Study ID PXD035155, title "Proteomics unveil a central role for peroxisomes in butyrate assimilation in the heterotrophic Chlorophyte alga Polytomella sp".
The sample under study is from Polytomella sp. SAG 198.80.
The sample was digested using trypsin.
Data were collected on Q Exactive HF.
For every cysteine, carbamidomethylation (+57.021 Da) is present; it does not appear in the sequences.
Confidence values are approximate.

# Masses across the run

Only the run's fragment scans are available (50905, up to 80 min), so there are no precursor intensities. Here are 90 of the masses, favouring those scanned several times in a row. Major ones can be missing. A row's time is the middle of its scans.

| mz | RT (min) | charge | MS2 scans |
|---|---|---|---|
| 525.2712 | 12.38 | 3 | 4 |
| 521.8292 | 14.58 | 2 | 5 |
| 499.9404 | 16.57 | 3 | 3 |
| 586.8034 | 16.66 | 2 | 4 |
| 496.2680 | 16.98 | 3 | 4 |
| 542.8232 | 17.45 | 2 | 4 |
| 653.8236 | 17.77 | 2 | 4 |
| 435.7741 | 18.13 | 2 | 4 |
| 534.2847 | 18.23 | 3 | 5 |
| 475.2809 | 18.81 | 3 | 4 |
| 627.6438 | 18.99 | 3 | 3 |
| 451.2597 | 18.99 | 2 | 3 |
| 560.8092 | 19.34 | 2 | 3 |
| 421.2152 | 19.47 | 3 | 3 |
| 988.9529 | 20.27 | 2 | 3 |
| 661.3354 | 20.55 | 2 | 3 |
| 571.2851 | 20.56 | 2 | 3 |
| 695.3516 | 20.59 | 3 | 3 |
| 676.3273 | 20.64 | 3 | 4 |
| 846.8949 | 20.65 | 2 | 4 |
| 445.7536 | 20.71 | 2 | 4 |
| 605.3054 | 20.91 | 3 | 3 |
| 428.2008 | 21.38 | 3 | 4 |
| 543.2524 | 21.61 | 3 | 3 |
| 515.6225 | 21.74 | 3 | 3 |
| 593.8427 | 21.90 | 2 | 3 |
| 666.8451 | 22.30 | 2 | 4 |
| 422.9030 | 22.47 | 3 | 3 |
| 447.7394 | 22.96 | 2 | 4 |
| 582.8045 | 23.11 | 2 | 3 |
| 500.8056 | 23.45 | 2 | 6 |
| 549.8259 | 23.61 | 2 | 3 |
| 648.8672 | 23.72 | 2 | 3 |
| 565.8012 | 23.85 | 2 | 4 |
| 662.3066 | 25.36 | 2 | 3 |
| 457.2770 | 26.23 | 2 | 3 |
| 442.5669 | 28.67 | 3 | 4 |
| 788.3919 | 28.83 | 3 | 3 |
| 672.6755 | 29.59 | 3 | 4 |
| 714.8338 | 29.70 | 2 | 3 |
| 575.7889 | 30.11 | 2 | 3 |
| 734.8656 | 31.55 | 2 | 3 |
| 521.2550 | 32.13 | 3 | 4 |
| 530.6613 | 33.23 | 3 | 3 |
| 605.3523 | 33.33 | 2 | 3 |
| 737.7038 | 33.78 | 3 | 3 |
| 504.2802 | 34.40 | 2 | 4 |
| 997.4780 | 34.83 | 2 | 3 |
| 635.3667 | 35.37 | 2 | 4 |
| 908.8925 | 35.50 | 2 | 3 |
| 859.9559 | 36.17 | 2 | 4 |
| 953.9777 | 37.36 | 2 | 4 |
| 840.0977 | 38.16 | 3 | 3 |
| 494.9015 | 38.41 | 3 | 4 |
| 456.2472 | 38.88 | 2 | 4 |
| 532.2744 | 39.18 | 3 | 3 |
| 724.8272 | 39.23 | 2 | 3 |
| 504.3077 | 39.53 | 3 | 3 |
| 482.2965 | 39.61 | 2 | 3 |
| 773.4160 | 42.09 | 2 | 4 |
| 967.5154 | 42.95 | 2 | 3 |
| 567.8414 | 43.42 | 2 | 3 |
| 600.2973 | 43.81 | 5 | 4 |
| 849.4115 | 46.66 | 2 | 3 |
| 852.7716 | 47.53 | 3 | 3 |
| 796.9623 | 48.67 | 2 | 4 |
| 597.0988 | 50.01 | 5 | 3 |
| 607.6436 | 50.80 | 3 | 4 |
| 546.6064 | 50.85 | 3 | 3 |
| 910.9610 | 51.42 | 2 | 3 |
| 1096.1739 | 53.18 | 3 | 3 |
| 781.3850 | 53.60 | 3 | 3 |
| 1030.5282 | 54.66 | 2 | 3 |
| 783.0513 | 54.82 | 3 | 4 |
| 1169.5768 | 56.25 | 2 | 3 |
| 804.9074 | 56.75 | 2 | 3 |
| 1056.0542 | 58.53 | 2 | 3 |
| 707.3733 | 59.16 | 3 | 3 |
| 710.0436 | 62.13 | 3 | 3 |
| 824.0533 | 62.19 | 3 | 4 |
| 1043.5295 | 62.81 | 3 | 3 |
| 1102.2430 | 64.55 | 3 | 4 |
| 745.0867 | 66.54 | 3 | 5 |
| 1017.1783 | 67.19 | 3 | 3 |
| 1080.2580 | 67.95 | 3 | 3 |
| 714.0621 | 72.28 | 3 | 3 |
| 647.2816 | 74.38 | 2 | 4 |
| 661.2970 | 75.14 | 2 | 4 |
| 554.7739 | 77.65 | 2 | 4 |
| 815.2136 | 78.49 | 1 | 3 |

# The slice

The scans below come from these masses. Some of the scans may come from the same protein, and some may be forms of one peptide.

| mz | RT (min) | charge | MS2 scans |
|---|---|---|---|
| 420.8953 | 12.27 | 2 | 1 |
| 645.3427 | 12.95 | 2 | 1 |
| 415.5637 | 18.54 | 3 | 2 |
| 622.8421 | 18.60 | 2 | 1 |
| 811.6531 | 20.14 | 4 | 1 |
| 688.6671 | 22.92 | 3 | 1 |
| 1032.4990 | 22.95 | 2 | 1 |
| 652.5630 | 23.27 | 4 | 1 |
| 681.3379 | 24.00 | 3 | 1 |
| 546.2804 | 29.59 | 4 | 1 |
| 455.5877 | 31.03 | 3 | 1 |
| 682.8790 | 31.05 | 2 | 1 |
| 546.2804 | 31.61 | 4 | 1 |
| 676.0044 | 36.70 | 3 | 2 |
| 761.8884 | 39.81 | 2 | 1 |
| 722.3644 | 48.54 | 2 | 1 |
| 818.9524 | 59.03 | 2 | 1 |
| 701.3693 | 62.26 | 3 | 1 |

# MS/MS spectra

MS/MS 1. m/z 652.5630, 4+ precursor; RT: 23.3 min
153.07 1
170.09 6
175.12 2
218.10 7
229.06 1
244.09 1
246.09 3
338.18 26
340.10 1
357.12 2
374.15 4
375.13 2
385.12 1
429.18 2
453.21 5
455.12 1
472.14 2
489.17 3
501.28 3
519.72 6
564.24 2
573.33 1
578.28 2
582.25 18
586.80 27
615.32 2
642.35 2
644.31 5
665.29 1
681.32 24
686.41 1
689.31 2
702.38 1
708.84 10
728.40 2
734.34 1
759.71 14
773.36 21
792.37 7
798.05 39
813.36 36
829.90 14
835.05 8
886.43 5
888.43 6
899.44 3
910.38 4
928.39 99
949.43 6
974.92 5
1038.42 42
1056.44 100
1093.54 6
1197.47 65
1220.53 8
Candidate peptides: {"SQN[Deamidated]GREYLLEEDQRGEEEVVAR": "favoured", "SQ[Deamidated]NGREYLLEEDQRGEEEVVAR": "outside chance"}
Source protein: H(+)-exporting diphosphatase (PPAR00522_LOCUS9440, A0A6U0VPJ2, Polytomella parva)
Peak identities, taking the likeliest candidate:
175.12 y1
573.33 y5
578.28 y10-NH3(2+)
586.80 y10(2+)
644.31 y11(2+)
702.38 y6
708.84 y12(2+)
759.71 y19(3+)
773.36 y13(2+)
798.05 y20(3+)
829.90 y14(2+)
886.43 y15(2+)
888.43 y8
949.43 b8

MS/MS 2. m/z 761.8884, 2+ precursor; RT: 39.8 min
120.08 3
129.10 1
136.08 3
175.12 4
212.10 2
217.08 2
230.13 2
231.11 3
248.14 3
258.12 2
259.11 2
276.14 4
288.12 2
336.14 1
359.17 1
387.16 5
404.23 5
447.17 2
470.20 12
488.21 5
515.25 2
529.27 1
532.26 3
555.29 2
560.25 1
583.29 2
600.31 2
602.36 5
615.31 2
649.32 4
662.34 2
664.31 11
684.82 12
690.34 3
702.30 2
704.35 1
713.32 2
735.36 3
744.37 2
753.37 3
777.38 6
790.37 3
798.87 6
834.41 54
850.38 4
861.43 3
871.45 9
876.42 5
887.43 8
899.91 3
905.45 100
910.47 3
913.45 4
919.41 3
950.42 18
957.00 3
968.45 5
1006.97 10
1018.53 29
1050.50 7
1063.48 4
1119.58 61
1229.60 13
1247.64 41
Candidate peptides: {"QFQTIAGLMEGTAR": "secure"}
Source protein: H(+)-exporting diphosphatase (PPAR00522_LOCUS9440, A0A6U0VPJ2, Polytomella parva)
Peak identities:
120.08 imm. F
175.12 y1
248.14 a2
258.12 b2-H2O
259.11 b2-NH3
276.14 b2
288.12 int. EGT
488.21 b4-NH3
515.25 y5-H2O
600.31 b5-H2O
615.31 y12-H2O(2+)
664.31 y6
753.37 precursor-NH3(2+)
834.41 y8
905.45 y9
1018.53 y10
1119.58 y11
1247.64 y12

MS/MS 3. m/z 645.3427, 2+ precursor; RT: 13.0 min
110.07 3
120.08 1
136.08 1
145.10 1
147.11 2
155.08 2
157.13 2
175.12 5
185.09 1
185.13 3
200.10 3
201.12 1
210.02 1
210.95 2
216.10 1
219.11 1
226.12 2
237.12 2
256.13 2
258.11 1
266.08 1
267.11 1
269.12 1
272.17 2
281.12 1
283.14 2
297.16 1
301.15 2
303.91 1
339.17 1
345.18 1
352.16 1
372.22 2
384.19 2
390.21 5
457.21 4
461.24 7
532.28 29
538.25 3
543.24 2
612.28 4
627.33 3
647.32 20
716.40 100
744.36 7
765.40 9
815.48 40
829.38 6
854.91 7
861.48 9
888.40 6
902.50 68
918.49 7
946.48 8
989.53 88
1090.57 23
Candidate peptides: {"GAATSSVAIAAGSAR": "secure"}
Source protein: Pumilio domain-containing protein NOP9 (PPAR00522_LOCUS7727, A0A7S0UYJ8, Polytomella parva)
Peak identities:
157.13 int. AI-CO
175.12 y1
185.13 int. AI
200.10 b3
216.10 int. AGS
283.14 b4-H2O
301.15 b4
345.18 int. SSVA
390.21 y4
457.21 b6-H2O
461.24 y5
532.28 y6
716.40 y8
815.48 y9
902.50 y10
989.53 y11
1090.57 y12

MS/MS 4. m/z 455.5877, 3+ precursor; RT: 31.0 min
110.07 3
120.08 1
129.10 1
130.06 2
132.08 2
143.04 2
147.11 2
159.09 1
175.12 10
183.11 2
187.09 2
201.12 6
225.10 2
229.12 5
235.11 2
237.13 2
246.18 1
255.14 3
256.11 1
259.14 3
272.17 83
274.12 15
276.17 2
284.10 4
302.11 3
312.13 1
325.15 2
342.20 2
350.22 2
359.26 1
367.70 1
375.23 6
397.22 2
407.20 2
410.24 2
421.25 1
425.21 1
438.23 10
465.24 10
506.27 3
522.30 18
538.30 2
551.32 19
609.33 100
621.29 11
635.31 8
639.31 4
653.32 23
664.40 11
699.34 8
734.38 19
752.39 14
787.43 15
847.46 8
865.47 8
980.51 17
Candidate peptides: {"IDLVHSSILDPR": "secure"}
Source protein: H(+)-exporting diphosphatase (PPAR00522_LOCUS9440, A0A6U0VPJ2, Polytomella parva)
Peak identities:
110.07 imm. H
175.12 y1
201.12 a2
229.12 b2
255.14 y2-NH3
272.17 y2
312.13 int. HSS
342.20 b3
350.22 int. LVH
367.70 b7-H2O(2+)
425.21 int. HSSI
465.24 int. DLVH
734.38 b7-H2O
752.39 b7
787.43 y7
847.46 b8-H2O
865.47 b8

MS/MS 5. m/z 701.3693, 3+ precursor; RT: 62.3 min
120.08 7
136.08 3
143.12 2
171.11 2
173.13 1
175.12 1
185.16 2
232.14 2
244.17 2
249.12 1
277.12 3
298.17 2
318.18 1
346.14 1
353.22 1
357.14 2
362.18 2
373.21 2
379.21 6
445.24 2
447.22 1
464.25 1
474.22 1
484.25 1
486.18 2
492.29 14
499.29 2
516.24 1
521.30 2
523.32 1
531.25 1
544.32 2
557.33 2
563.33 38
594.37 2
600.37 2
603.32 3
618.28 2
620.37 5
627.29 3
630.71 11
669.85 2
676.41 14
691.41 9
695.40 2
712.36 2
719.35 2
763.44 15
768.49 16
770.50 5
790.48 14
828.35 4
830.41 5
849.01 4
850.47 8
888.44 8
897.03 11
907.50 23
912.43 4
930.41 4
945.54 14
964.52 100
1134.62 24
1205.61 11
Candidate peptides: {"GLFESITGYGLGGSSIALFGR": "secure"}
Source protein: H(+)-exporting diphosphatase (PPAR00522_LOCUS9440, A0A6U0VPJ2, Polytomella parva)
Peak identities:
120.08 imm. F
136.08 imm. Y
143.12 a2
171.11 b2
175.12 y1
232.14 y2
249.12 int. FE-CO
277.12 int. FE
318.18 b3
362.18 y3-NH3
379.21 y3
445.24 y9-H2O(2+)
447.22 b4
492.29 y4
516.24 b5-H2O
563.33 y5
676.41 y6
763.44 y7
850.47 y8
907.50 y9
964.52 y10
1134.62 y12

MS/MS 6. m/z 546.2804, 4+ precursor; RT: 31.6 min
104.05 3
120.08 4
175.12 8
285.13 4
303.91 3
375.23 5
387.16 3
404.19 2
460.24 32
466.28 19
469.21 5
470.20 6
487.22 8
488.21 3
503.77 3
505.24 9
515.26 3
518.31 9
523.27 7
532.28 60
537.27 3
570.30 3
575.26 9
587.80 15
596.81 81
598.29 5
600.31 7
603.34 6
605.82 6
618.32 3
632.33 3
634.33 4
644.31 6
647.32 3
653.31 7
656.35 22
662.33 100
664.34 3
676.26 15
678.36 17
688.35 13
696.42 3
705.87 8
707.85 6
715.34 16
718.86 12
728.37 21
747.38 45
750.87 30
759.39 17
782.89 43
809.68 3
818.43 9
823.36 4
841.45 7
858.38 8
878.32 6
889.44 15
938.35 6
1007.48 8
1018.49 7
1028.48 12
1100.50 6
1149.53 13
Candidate peptides: {"QFQTIAGLMEGTARPDYKR": "secure"}
Source protein: H(+)-exporting diphosphatase (PPAR00522_LOCUS9440, A0A6U0VPJ2, Polytomella parva)
Peak identities:
104.05 imm. M
120.08 imm. F
175.12 y1
387.16 b3-NH3
404.19 b3
466.28 y3
487.22 b4-H2O
488.21 b4-NH3
503.77 y8(2+)
505.24 b4
523.27 y9-H2O(2+)
532.28 y9(2+)
587.80 y10-H2O(2+)
596.81 y10(2+)
600.31 b5-H2O
618.32 b5
653.31 y11-H2O(2+)
662.33 y11(2+)
678.36 y5
728.37 b7-H2O
747.38 y13(2+)
782.89 y14(2+)
841.45 b8-H2O

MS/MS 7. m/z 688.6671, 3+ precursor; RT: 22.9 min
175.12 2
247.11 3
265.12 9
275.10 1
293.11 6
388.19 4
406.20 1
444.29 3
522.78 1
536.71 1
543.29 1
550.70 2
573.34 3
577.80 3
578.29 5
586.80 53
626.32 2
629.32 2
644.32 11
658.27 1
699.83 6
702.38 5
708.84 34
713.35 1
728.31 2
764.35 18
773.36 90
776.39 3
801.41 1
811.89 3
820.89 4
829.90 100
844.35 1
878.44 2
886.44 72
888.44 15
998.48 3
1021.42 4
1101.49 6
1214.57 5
Candidate peptides: {"EYLLEEDQRGEEEVVAR": "secure"}
Source protein: H(+)-exporting diphosphatase (PPAR00522_LOCUS9440, A0A6U0VPJ2, Polytomella parva)
Peak identities:
175.12 y1
265.12 a2
275.10 b2-H2O
293.11 b2
388.19 b3-H2O
406.20 b3
444.29 y4
522.78 y9(2+)
573.34 y5
577.80 y10-H2O(2+)
578.29 y10-NH3(2+)
586.80 y10(2+)
644.32 y11(2+)
699.83 y12-H2O(2+)
702.38 y6
708.84 y12(2+)
764.35 y13-H2O(2+)
773.36 y13(2+)
820.89 y14-H2O(2+)
829.90 y14(2+)
886.44 y15(2+)
888.44 y8

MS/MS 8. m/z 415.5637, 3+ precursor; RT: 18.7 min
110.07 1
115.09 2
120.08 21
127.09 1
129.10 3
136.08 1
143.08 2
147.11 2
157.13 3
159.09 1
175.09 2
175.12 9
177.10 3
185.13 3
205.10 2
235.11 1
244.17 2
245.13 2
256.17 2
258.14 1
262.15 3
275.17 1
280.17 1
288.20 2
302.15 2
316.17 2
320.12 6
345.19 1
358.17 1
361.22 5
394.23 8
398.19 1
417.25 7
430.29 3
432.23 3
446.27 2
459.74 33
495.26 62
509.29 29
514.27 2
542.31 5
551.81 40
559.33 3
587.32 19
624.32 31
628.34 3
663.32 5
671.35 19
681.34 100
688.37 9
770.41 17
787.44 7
Candidate peptides: {"AALAMVEEVRR": "secure"}
Source protein: H(+)-exporting diphosphatase (PPAR00522_LOCUS9440, A0A6U0VPJ2, Polytomella parva)
Peak identities:
115.09 a2
143.08 b2
157.13 int. AL-CO
175.12 y1
185.13 int. AL
256.17 b3
280.17 y4(2+)
302.15 int. AMV
316.17 int. LAM
394.23 y6(2+)
430.29 y3
459.74 y7(2+)
495.26 y8(2+)
542.31 y4-NH3
551.81 y9(2+)
559.33 y4
587.32 y10(2+)
671.35 y5-NH3
688.37 y5
770.41 y6-NH3
787.44 y6

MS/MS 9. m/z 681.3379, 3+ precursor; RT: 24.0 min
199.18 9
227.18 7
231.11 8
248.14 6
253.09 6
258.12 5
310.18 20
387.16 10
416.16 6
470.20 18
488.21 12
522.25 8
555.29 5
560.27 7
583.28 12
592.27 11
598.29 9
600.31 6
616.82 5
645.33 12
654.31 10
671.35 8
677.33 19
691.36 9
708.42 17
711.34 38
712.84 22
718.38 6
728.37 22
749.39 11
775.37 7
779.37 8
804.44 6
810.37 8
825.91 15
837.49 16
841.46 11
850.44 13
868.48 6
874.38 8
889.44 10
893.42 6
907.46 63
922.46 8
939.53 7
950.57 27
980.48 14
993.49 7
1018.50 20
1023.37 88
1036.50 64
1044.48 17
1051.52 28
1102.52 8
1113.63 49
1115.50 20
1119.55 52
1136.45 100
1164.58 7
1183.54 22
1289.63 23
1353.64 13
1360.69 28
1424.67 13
Compared with scan 6, the neutral mass is about 140.10 Da lighter. Shifted by that mass, divided by the ion's charge: scan 6's y11(2+) to 592.27 (y10(2+) here), y13(2+) to 677.33 (y12(2+) here), y14(2+) to 712.84 (y13(2+) here).
Candidate peptides: {"QFQTIAGLM[Oxidation]EGTARPDYK": "secure"}
Source protein: H(+)-exporting diphosphatase (PPAR00522_LOCUS9440, A0A6U0VPJ2, Polytomella parva)
Peak identities:
248.14 a2
258.12 b2-H2O
310.18 y2
387.16 b3-NH3
488.21 b4-NH3
522.25 y4
560.27 y10-CH4SO(2+)
592.27 y10(2+)
600.31 b5-H2O
645.33 y12-CH4SO(2+)
671.35 b6-H2O
677.33 y12(2+)
712.84 y13(2+)
728.37 b7-H2O
749.39 y6
841.46 b8-H2O
850.44 y7
907.46 y8
1018.50 y9-H2O
1036.50 y9
1119.55 y10-CH4SO
1183.54 y10
1353.64 y12
1360.69 y13-CH4SO

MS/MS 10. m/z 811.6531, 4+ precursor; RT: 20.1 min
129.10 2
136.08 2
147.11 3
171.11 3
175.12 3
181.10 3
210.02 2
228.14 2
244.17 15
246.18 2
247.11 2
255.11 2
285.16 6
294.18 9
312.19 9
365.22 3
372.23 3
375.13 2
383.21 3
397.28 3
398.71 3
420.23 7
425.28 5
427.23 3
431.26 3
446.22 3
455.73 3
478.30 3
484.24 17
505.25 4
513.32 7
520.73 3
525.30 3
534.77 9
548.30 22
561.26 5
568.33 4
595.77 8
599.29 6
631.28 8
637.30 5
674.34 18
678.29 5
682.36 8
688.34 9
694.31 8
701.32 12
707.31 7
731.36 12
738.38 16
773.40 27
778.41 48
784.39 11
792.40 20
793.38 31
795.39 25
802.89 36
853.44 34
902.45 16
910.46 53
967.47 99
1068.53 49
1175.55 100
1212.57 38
Candidate peptides: {"LAPTLLGGASAAATAHANAANADGSTGGGGGGGHGGAVK selected as M+1": "favoured"}
Source protein: Pumilio domain-containing protein NOP9 (PPAR00522_LOCUS7727, A0A7S0UYJ8, Polytomella parva), if the peptide is right
Peak identities:
129.10 y1-H2O
147.11 y1
228.14 int. LGG
246.18 y2
285.16 int. GGAV
294.18 int. PTL-H2O
312.19 int. PTL
365.22 b4-H2O
398.71 y10(2+)
425.28 int. PTLL
427.23 y11(2+)
431.26 y5
455.73 y12(2+)
478.30 b5-H2O
484.24 y13(2+)
534.77 y14(2+)
568.33 y6
682.36 y8
853.44 y11
910.46 y12
967.47 y13
1068.53 y14
1212.57 y16

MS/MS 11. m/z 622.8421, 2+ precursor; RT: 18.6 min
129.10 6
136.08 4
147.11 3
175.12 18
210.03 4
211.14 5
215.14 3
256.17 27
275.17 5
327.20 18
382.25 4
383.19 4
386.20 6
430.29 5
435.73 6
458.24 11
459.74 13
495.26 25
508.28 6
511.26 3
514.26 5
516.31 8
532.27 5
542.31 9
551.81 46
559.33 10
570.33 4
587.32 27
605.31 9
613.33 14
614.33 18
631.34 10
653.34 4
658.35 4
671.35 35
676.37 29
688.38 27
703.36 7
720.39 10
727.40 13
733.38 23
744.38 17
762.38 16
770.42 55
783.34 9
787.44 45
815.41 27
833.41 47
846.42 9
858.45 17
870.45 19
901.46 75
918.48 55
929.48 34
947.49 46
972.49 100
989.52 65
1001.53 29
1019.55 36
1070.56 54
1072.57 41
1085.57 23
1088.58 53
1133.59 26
Same neutral mass as scan 8, in a different charge state and at about the same time. Shared peaks include scan 8's y1, y4, y5, y6, y7(2+), y8(2+), y9(2+) and y10(2+).
Candidate peptides: {"AALAMVEEVRR": "secure"}
Source protein: H(+)-exporting diphosphatase (PPAR00522_LOCUS9440, A0A6U0VPJ2, Polytomella parva)
Peak identities:
175.12 y1
256.17 b3
327.20 b4
458.24 b5
459.74 y7(2+)
495.26 y8(2+)
514.26 int. EEVR
542.31 y4-NH3
551.81 y9(2+)
559.33 y4
587.32 y10(2+)
614.33 precursor-NH3(2+)
671.35 y5-NH3
688.38 y5
770.42 y6-NH3
787.44 y6
815.41 b8
901.46 y7-NH3
918.48 y7
972.49 y8-NH3
989.52 y8
1070.56 b10
1085.57 y9-NH3

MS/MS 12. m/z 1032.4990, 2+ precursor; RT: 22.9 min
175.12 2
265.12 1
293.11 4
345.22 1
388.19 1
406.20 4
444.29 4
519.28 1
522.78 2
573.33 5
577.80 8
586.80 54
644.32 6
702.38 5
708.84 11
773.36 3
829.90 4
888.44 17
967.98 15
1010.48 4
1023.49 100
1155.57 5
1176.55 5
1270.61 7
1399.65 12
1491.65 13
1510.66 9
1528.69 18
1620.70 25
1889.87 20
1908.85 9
The same neutral mass as scan 7, in a different charge state and at about the same time. Shared peaks include scan 7's y6, y8, y9(2+), y10(2+), y11(2+), y12(2+), y13(2+) and y14(2+).
Candidate peptides: {"EYLLEEDQRGEEEVVAR": "secure"}
Source protein: H(+)-exporting diphosphatase (PPAR00522_LOCUS9440, A0A6U0VPJ2, Polytomella parva)
Peak identities:
175.12 y1
265.12 a2
293.11 b2
345.22 y3
388.19 b3-H2O
406.20 b3
444.29 y4
519.28 b4
522.78 y9(2+)
573.33 y5
577.80 y10-H2O(2+)
586.80 y10(2+)
644.32 y11(2+)
702.38 y6
708.84 y12(2+)
773.36 y13(2+)
829.90 y14(2+)
888.44 y8
967.98 y16(2+)
1023.49 precursor-H2O(2+)
1155.57 y10-NH3
1176.55 b9
1270.61 y11-NH3
1399.65 y12-NH3
1491.65 b12
1528.69 y13-NH3
1620.70 b13
1889.87 b16

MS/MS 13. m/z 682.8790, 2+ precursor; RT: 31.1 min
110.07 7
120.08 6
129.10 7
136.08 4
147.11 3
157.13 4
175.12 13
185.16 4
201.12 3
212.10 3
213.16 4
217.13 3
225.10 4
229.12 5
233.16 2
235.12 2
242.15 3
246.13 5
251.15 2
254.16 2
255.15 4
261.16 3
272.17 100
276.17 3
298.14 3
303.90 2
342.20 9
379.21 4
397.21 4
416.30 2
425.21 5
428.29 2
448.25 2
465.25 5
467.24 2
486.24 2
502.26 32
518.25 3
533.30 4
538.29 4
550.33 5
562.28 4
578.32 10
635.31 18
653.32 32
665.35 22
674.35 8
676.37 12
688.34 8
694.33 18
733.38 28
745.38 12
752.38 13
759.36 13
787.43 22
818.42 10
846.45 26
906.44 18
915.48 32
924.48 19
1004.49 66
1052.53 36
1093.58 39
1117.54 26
The same neutral mass as scan 4, at another charge and at about the same time. The peaks in common include scan 4's b2, b3, b7, y1, y2 and y7.
Candidate peptides: {"IDLVHSSILDPR": "secure"}
Source protein: H(+)-exporting diphosphatase (PPAR00522_LOCUS9440, A0A6U0VPJ2, Polytomella parva)
Peak identities:
110.07 imm. H
175.12 y1
201.12 a2
229.12 b2
254.16 y2-H2O
255.15 y2-NH3
272.17 y2
342.20 b3
425.21 int. HSSI
465.25 int. DLVH
538.29 b10-H2O(2+)
550.33 a5
578.32 b5
665.35 b6
674.35 precursor-NH3(2+)
752.38 b7
787.43 y7
924.48 y8
1093.58 b10

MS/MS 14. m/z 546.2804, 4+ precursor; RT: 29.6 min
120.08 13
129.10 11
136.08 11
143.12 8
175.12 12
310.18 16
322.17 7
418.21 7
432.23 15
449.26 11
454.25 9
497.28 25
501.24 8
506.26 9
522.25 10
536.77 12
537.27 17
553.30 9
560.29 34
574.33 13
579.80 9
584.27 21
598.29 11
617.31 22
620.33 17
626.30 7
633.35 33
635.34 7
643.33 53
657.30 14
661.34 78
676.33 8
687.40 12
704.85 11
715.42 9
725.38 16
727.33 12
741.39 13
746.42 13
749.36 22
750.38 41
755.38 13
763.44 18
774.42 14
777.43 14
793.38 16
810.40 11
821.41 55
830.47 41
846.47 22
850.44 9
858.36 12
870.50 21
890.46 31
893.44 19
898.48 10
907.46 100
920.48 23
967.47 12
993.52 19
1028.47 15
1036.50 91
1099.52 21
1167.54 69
Compared with scan 9, the neutral mass is about 140.10 Da heavier. Shared peaks include that scan's y2, y4, y7, y8 and y9.
Candidate peptides: {"RQFQTIAGLMEGTARPDYK": "secure"}
Source protein: H(+)-exporting diphosphatase (PPAR00522_LOCUS9440, A0A6U0VPJ2, Polytomella parva)
Peak identities:
120.08 imm. F
129.10 y1-H2O
136.08 imm. Y
310.18 y2
322.17 b5-H2O(2+)
432.23 b3
522.25 y4
560.29 b4
584.27 y10(2+)
643.33 b5-H2O
661.34 b5
704.85 y13(2+)
774.42 b6
850.44 y7
907.46 y8
1036.50 y9
1167.54 y10

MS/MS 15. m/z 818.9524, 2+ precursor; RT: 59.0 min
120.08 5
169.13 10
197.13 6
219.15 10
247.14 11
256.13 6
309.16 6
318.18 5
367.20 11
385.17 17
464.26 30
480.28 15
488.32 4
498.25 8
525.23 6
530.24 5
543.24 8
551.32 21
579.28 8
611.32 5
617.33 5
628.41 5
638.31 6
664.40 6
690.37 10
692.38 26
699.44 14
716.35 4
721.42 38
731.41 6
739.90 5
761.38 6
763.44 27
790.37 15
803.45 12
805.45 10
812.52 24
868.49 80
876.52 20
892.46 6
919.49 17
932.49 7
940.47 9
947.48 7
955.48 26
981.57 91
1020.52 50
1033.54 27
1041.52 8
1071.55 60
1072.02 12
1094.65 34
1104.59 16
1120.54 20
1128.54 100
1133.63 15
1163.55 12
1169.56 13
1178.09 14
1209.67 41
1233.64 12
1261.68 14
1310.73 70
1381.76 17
Candidate peptides: {"TGPATDIIFGLALGYK": "secure"}
Source protein: H(+)-exporting diphosphatase (PPAR00522_LOCUS9440, A0A6U0VPJ2, Polytomella parva)
Peak identities:
120.08 imm. F
256.13 b3
309.16 b4-H2O
318.18 int. IFG
367.20 y3
385.17 int. PATD
480.28 y4
498.25 int. PATDI
525.23 b6-H2O
543.24 b6
551.32 y5
638.31 b7-H2O
664.40 y6
721.42 y7
731.41 y14-NH3(2+)
739.90 y14(2+)
868.49 y8
955.48 b10-H2O
981.57 y9
1094.65 y10
1209.67 y11
1310.73 y12
1381.76 y13

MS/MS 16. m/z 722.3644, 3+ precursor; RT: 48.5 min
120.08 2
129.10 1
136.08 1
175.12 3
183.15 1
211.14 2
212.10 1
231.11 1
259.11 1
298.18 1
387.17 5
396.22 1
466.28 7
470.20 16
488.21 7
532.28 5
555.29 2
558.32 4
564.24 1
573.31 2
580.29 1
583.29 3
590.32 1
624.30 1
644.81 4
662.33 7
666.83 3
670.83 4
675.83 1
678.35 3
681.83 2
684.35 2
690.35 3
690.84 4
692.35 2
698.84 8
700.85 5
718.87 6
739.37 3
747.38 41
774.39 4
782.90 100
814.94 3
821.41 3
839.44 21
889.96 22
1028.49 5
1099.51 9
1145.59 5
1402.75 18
Relative to scan 6, the neutral mass is about 17.02 Da lighter. Recurring here: that scan's y1, y3, y5, y9(2+), y11(2+), y13(2+) and y14(2+). Moved by the same mass: that scan's b3 to 387.17, b4 to 488.21.
Candidate peptides: {"[Gln->pyro-Glu]-QFQTIAGLMEGTARPDYKR": "secure"}
Source protein: H(+)-exporting diphosphatase (PPAR00522_LOCUS9440, A0A6U0VPJ2, Polytomella parva)
Peak identities:
120.08 imm. F
136.08 imm. Y
175.12 y1
231.11 a2
259.11 b2
387.17 b3
466.28 y3
470.20 b4-H2O
488.21 b4
532.28 y9(2+)
583.29 b5-H2O
662.33 y11(2+)
678.35 y5
718.87 y12(2+)
747.38 y13(2+)
774.39 y14-NH3(2+)
782.90 y14(2+)
839.44 y15(2+)
889.96 y16(2+)

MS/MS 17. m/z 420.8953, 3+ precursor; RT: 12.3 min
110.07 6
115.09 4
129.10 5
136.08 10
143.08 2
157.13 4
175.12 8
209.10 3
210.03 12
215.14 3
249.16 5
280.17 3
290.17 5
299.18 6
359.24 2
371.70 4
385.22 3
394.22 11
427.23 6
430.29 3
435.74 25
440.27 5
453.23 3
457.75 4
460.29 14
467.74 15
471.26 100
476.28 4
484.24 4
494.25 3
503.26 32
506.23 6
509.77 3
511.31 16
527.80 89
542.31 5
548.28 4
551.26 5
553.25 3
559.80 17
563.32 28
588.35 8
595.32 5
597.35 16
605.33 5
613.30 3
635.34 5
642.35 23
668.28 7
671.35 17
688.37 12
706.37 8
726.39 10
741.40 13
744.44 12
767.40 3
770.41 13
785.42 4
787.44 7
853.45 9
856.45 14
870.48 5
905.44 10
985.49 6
Relative to scan 11, the neutral mass is about 15.99 Da heavier. Recurring here: scan 11's y1, y5 and y6. Shifted by that mass, divided by the ion's charge: scan 11's y7(2+) to 467.74, y8(2+) to 503.26, y9(2+) to 559.80, y10(2+) to 595.32.
Candidate peptides: {"AALAM[Oxidation]VEEVRR": "secure"}
Source protein: H(+)-exporting diphosphatase (PPAR00522_LOCUS9440, A0A6U0VPJ2, Polytomella parva)
Peak identities:
115.09 a2
143.08 b2
175.12 y1
280.17 y4(2+)
385.22 y6-H2O(2+)
394.22 y6(2+)
430.29 y3
435.74 y7-CH4SO(2+)
467.74 y7(2+)
471.26 y8-CH4SO(2+)
494.25 y8-H2O(2+)
503.26 y8(2+)
527.80 y9-CH4SO(2+)
542.31 y4-NH3
559.80 y9(2+)
563.32 y10-CH4SO(2+)
595.32 y10(2+)
671.35 y5-NH3
688.37 y5
770.41 y6-NH3
787.44 y6
870.48 y7-CH4SO

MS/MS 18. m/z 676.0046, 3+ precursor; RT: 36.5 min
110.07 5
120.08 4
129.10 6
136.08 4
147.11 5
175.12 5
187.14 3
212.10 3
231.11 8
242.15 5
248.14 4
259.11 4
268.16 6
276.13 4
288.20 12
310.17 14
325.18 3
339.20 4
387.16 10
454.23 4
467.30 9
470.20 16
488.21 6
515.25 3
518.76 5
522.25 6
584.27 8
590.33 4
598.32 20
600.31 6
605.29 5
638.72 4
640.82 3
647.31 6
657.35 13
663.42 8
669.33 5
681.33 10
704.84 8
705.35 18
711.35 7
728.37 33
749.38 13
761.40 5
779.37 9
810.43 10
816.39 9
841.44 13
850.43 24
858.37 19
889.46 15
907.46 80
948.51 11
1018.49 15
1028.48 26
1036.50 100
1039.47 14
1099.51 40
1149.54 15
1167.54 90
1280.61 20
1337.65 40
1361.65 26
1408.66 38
Compared with scan 9, the neutral mass is about 16.00 Da lighter. The peaks in common include that scan's y2, y4, y6, y7, y8 and y9. Moved by the same mass, divided by the ion's charge: scan 9's y10 to 1167.54, y10(2+) to 584.27, y12 to 1337.65, y12(2+) to 669.33, y13(2+) to 704.84.
Candidate peptides: {"QFQTIAGLMEGTARPDYK": "secure"}
Source protein: H(+)-exporting diphosphatase (PPAR00522_LOCUS9440, A0A6U0VPJ2, Polytomella parva)
Peak identities:
120.08 imm. F
129.10 y1-H2O
136.08 imm. Y
147.11 y1
242.15 int. IAG
248.14 a2
259.11 b2-NH3
276.13 b2
310.17 y2
387.16 b3-NH3
454.23 y8(2+)
488.21 b4-NH3
518.76 y9(2+)
522.25 y4
584.27 y10(2+)
600.31 b5-H2O
640.82 y11(2+)
669.33 y12(2+)
704.84 y13(2+)
728.37 b7-H2O
749.38 y6
761.40 y14(2+)
841.44 b8-H2O
850.43 y7
889.46 y8-H2O
907.46 y8
1018.49 y9-H2O
1036.50 y9
1149.54 y10-H2O
1167.54 y10
1280.61 y11
1337.65 y12
1408.66 y13

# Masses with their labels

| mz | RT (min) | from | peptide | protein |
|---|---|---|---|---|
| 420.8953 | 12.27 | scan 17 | AALAM[Oxidation]VEEVRR | H(+)-exporting diphosphatase (A0A6U0VPJ2) |
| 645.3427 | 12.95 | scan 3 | GAATSSVAIAAGSAR | Pumilio domain-containing protein NOP9 (A0A7S0UYJ8) |
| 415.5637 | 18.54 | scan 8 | AALAMVEEVRR | H(+)-exporting diphosphatase (A0A6U0VPJ2) |
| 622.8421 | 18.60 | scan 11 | AALAMVEEVRR | H(+)-exporting diphosphatase (A0A6U0VPJ2) |
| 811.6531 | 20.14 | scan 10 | LAPTLLGGASAAATAHANAANADGSTGGGGGGGHGGAVK selected as M+1 (uncertain) | Pumilio domain-containing protein NOP9 (A0A7S0UYJ8), if the peptide is right |
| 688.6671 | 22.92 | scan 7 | EYLLEEDQRGEEEVVAR | H(+)-exporting diphosphatase (A0A6U0VPJ2) |
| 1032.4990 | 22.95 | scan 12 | EYLLEEDQRGEEEVVAR | H(+)-exporting diphosphatase (A0A6U0VPJ2) |
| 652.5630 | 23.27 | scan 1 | SQN[Deamidated]GREYLLEEDQRGEEEVVAR (uncertain) | H(+)-exporting diphosphatase (A0A6U0VPJ2) |
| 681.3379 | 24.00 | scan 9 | QFQTIAGLM[Oxidation]EGTARPDYK | H(+)-exporting diphosphatase (A0A6U0VPJ2) |
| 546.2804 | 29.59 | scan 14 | RQFQTIAGLMEGTARPDYK | H(+)-exporting diphosphatase (A0A6U0VPJ2) |
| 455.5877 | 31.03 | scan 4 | IDLVHSSILDPR | H(+)-exporting diphosphatase (A0A6U0VPJ2) |
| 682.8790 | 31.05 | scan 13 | IDLVHSSILDPR | H(+)-exporting diphosphatase (A0A6U0VPJ2) |
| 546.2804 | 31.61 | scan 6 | QFQTIAGLMEGTARPDYKR | H(+)-exporting diphosphatase (A0A6U0VPJ2) |
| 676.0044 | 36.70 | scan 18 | QFQTIAGLMEGTARPDYK | H(+)-exporting diphosphatase (A0A6U0VPJ2) |
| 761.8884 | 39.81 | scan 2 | QFQTIAGLMEGTAR | H(+)-exporting diphosphatase (A0A6U0VPJ2) |
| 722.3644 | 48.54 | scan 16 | [Gln->pyro-Glu]-QFQTIAGLMEGTARPDYKR | H(+)-exporting diphosphatase (A0A6U0VPJ2) |
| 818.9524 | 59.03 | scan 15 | TGPATDIIFGLALGYK | H(+)-exporting diphosphatase (A0A6U0VPJ2) |
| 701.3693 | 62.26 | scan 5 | GLFESITGYGLGGSSIALFGR | H(+)-exporting diphosphatase (A0A6U0VPJ2) |

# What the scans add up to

- Scans 1, 2, 4, 5, 6, 7, 8, 9, 11, 12, 13, 14, 15, 16, 17 and 18: 10 peptides of H(+)-exporting diphosphatase (PPAR00522_LOCUS9440, A0A6U0VPJ2, Polytomella parva). These scans cover residues 63-84, 223-243, 447-462, 570-581 and 607-636 of its 779 residues.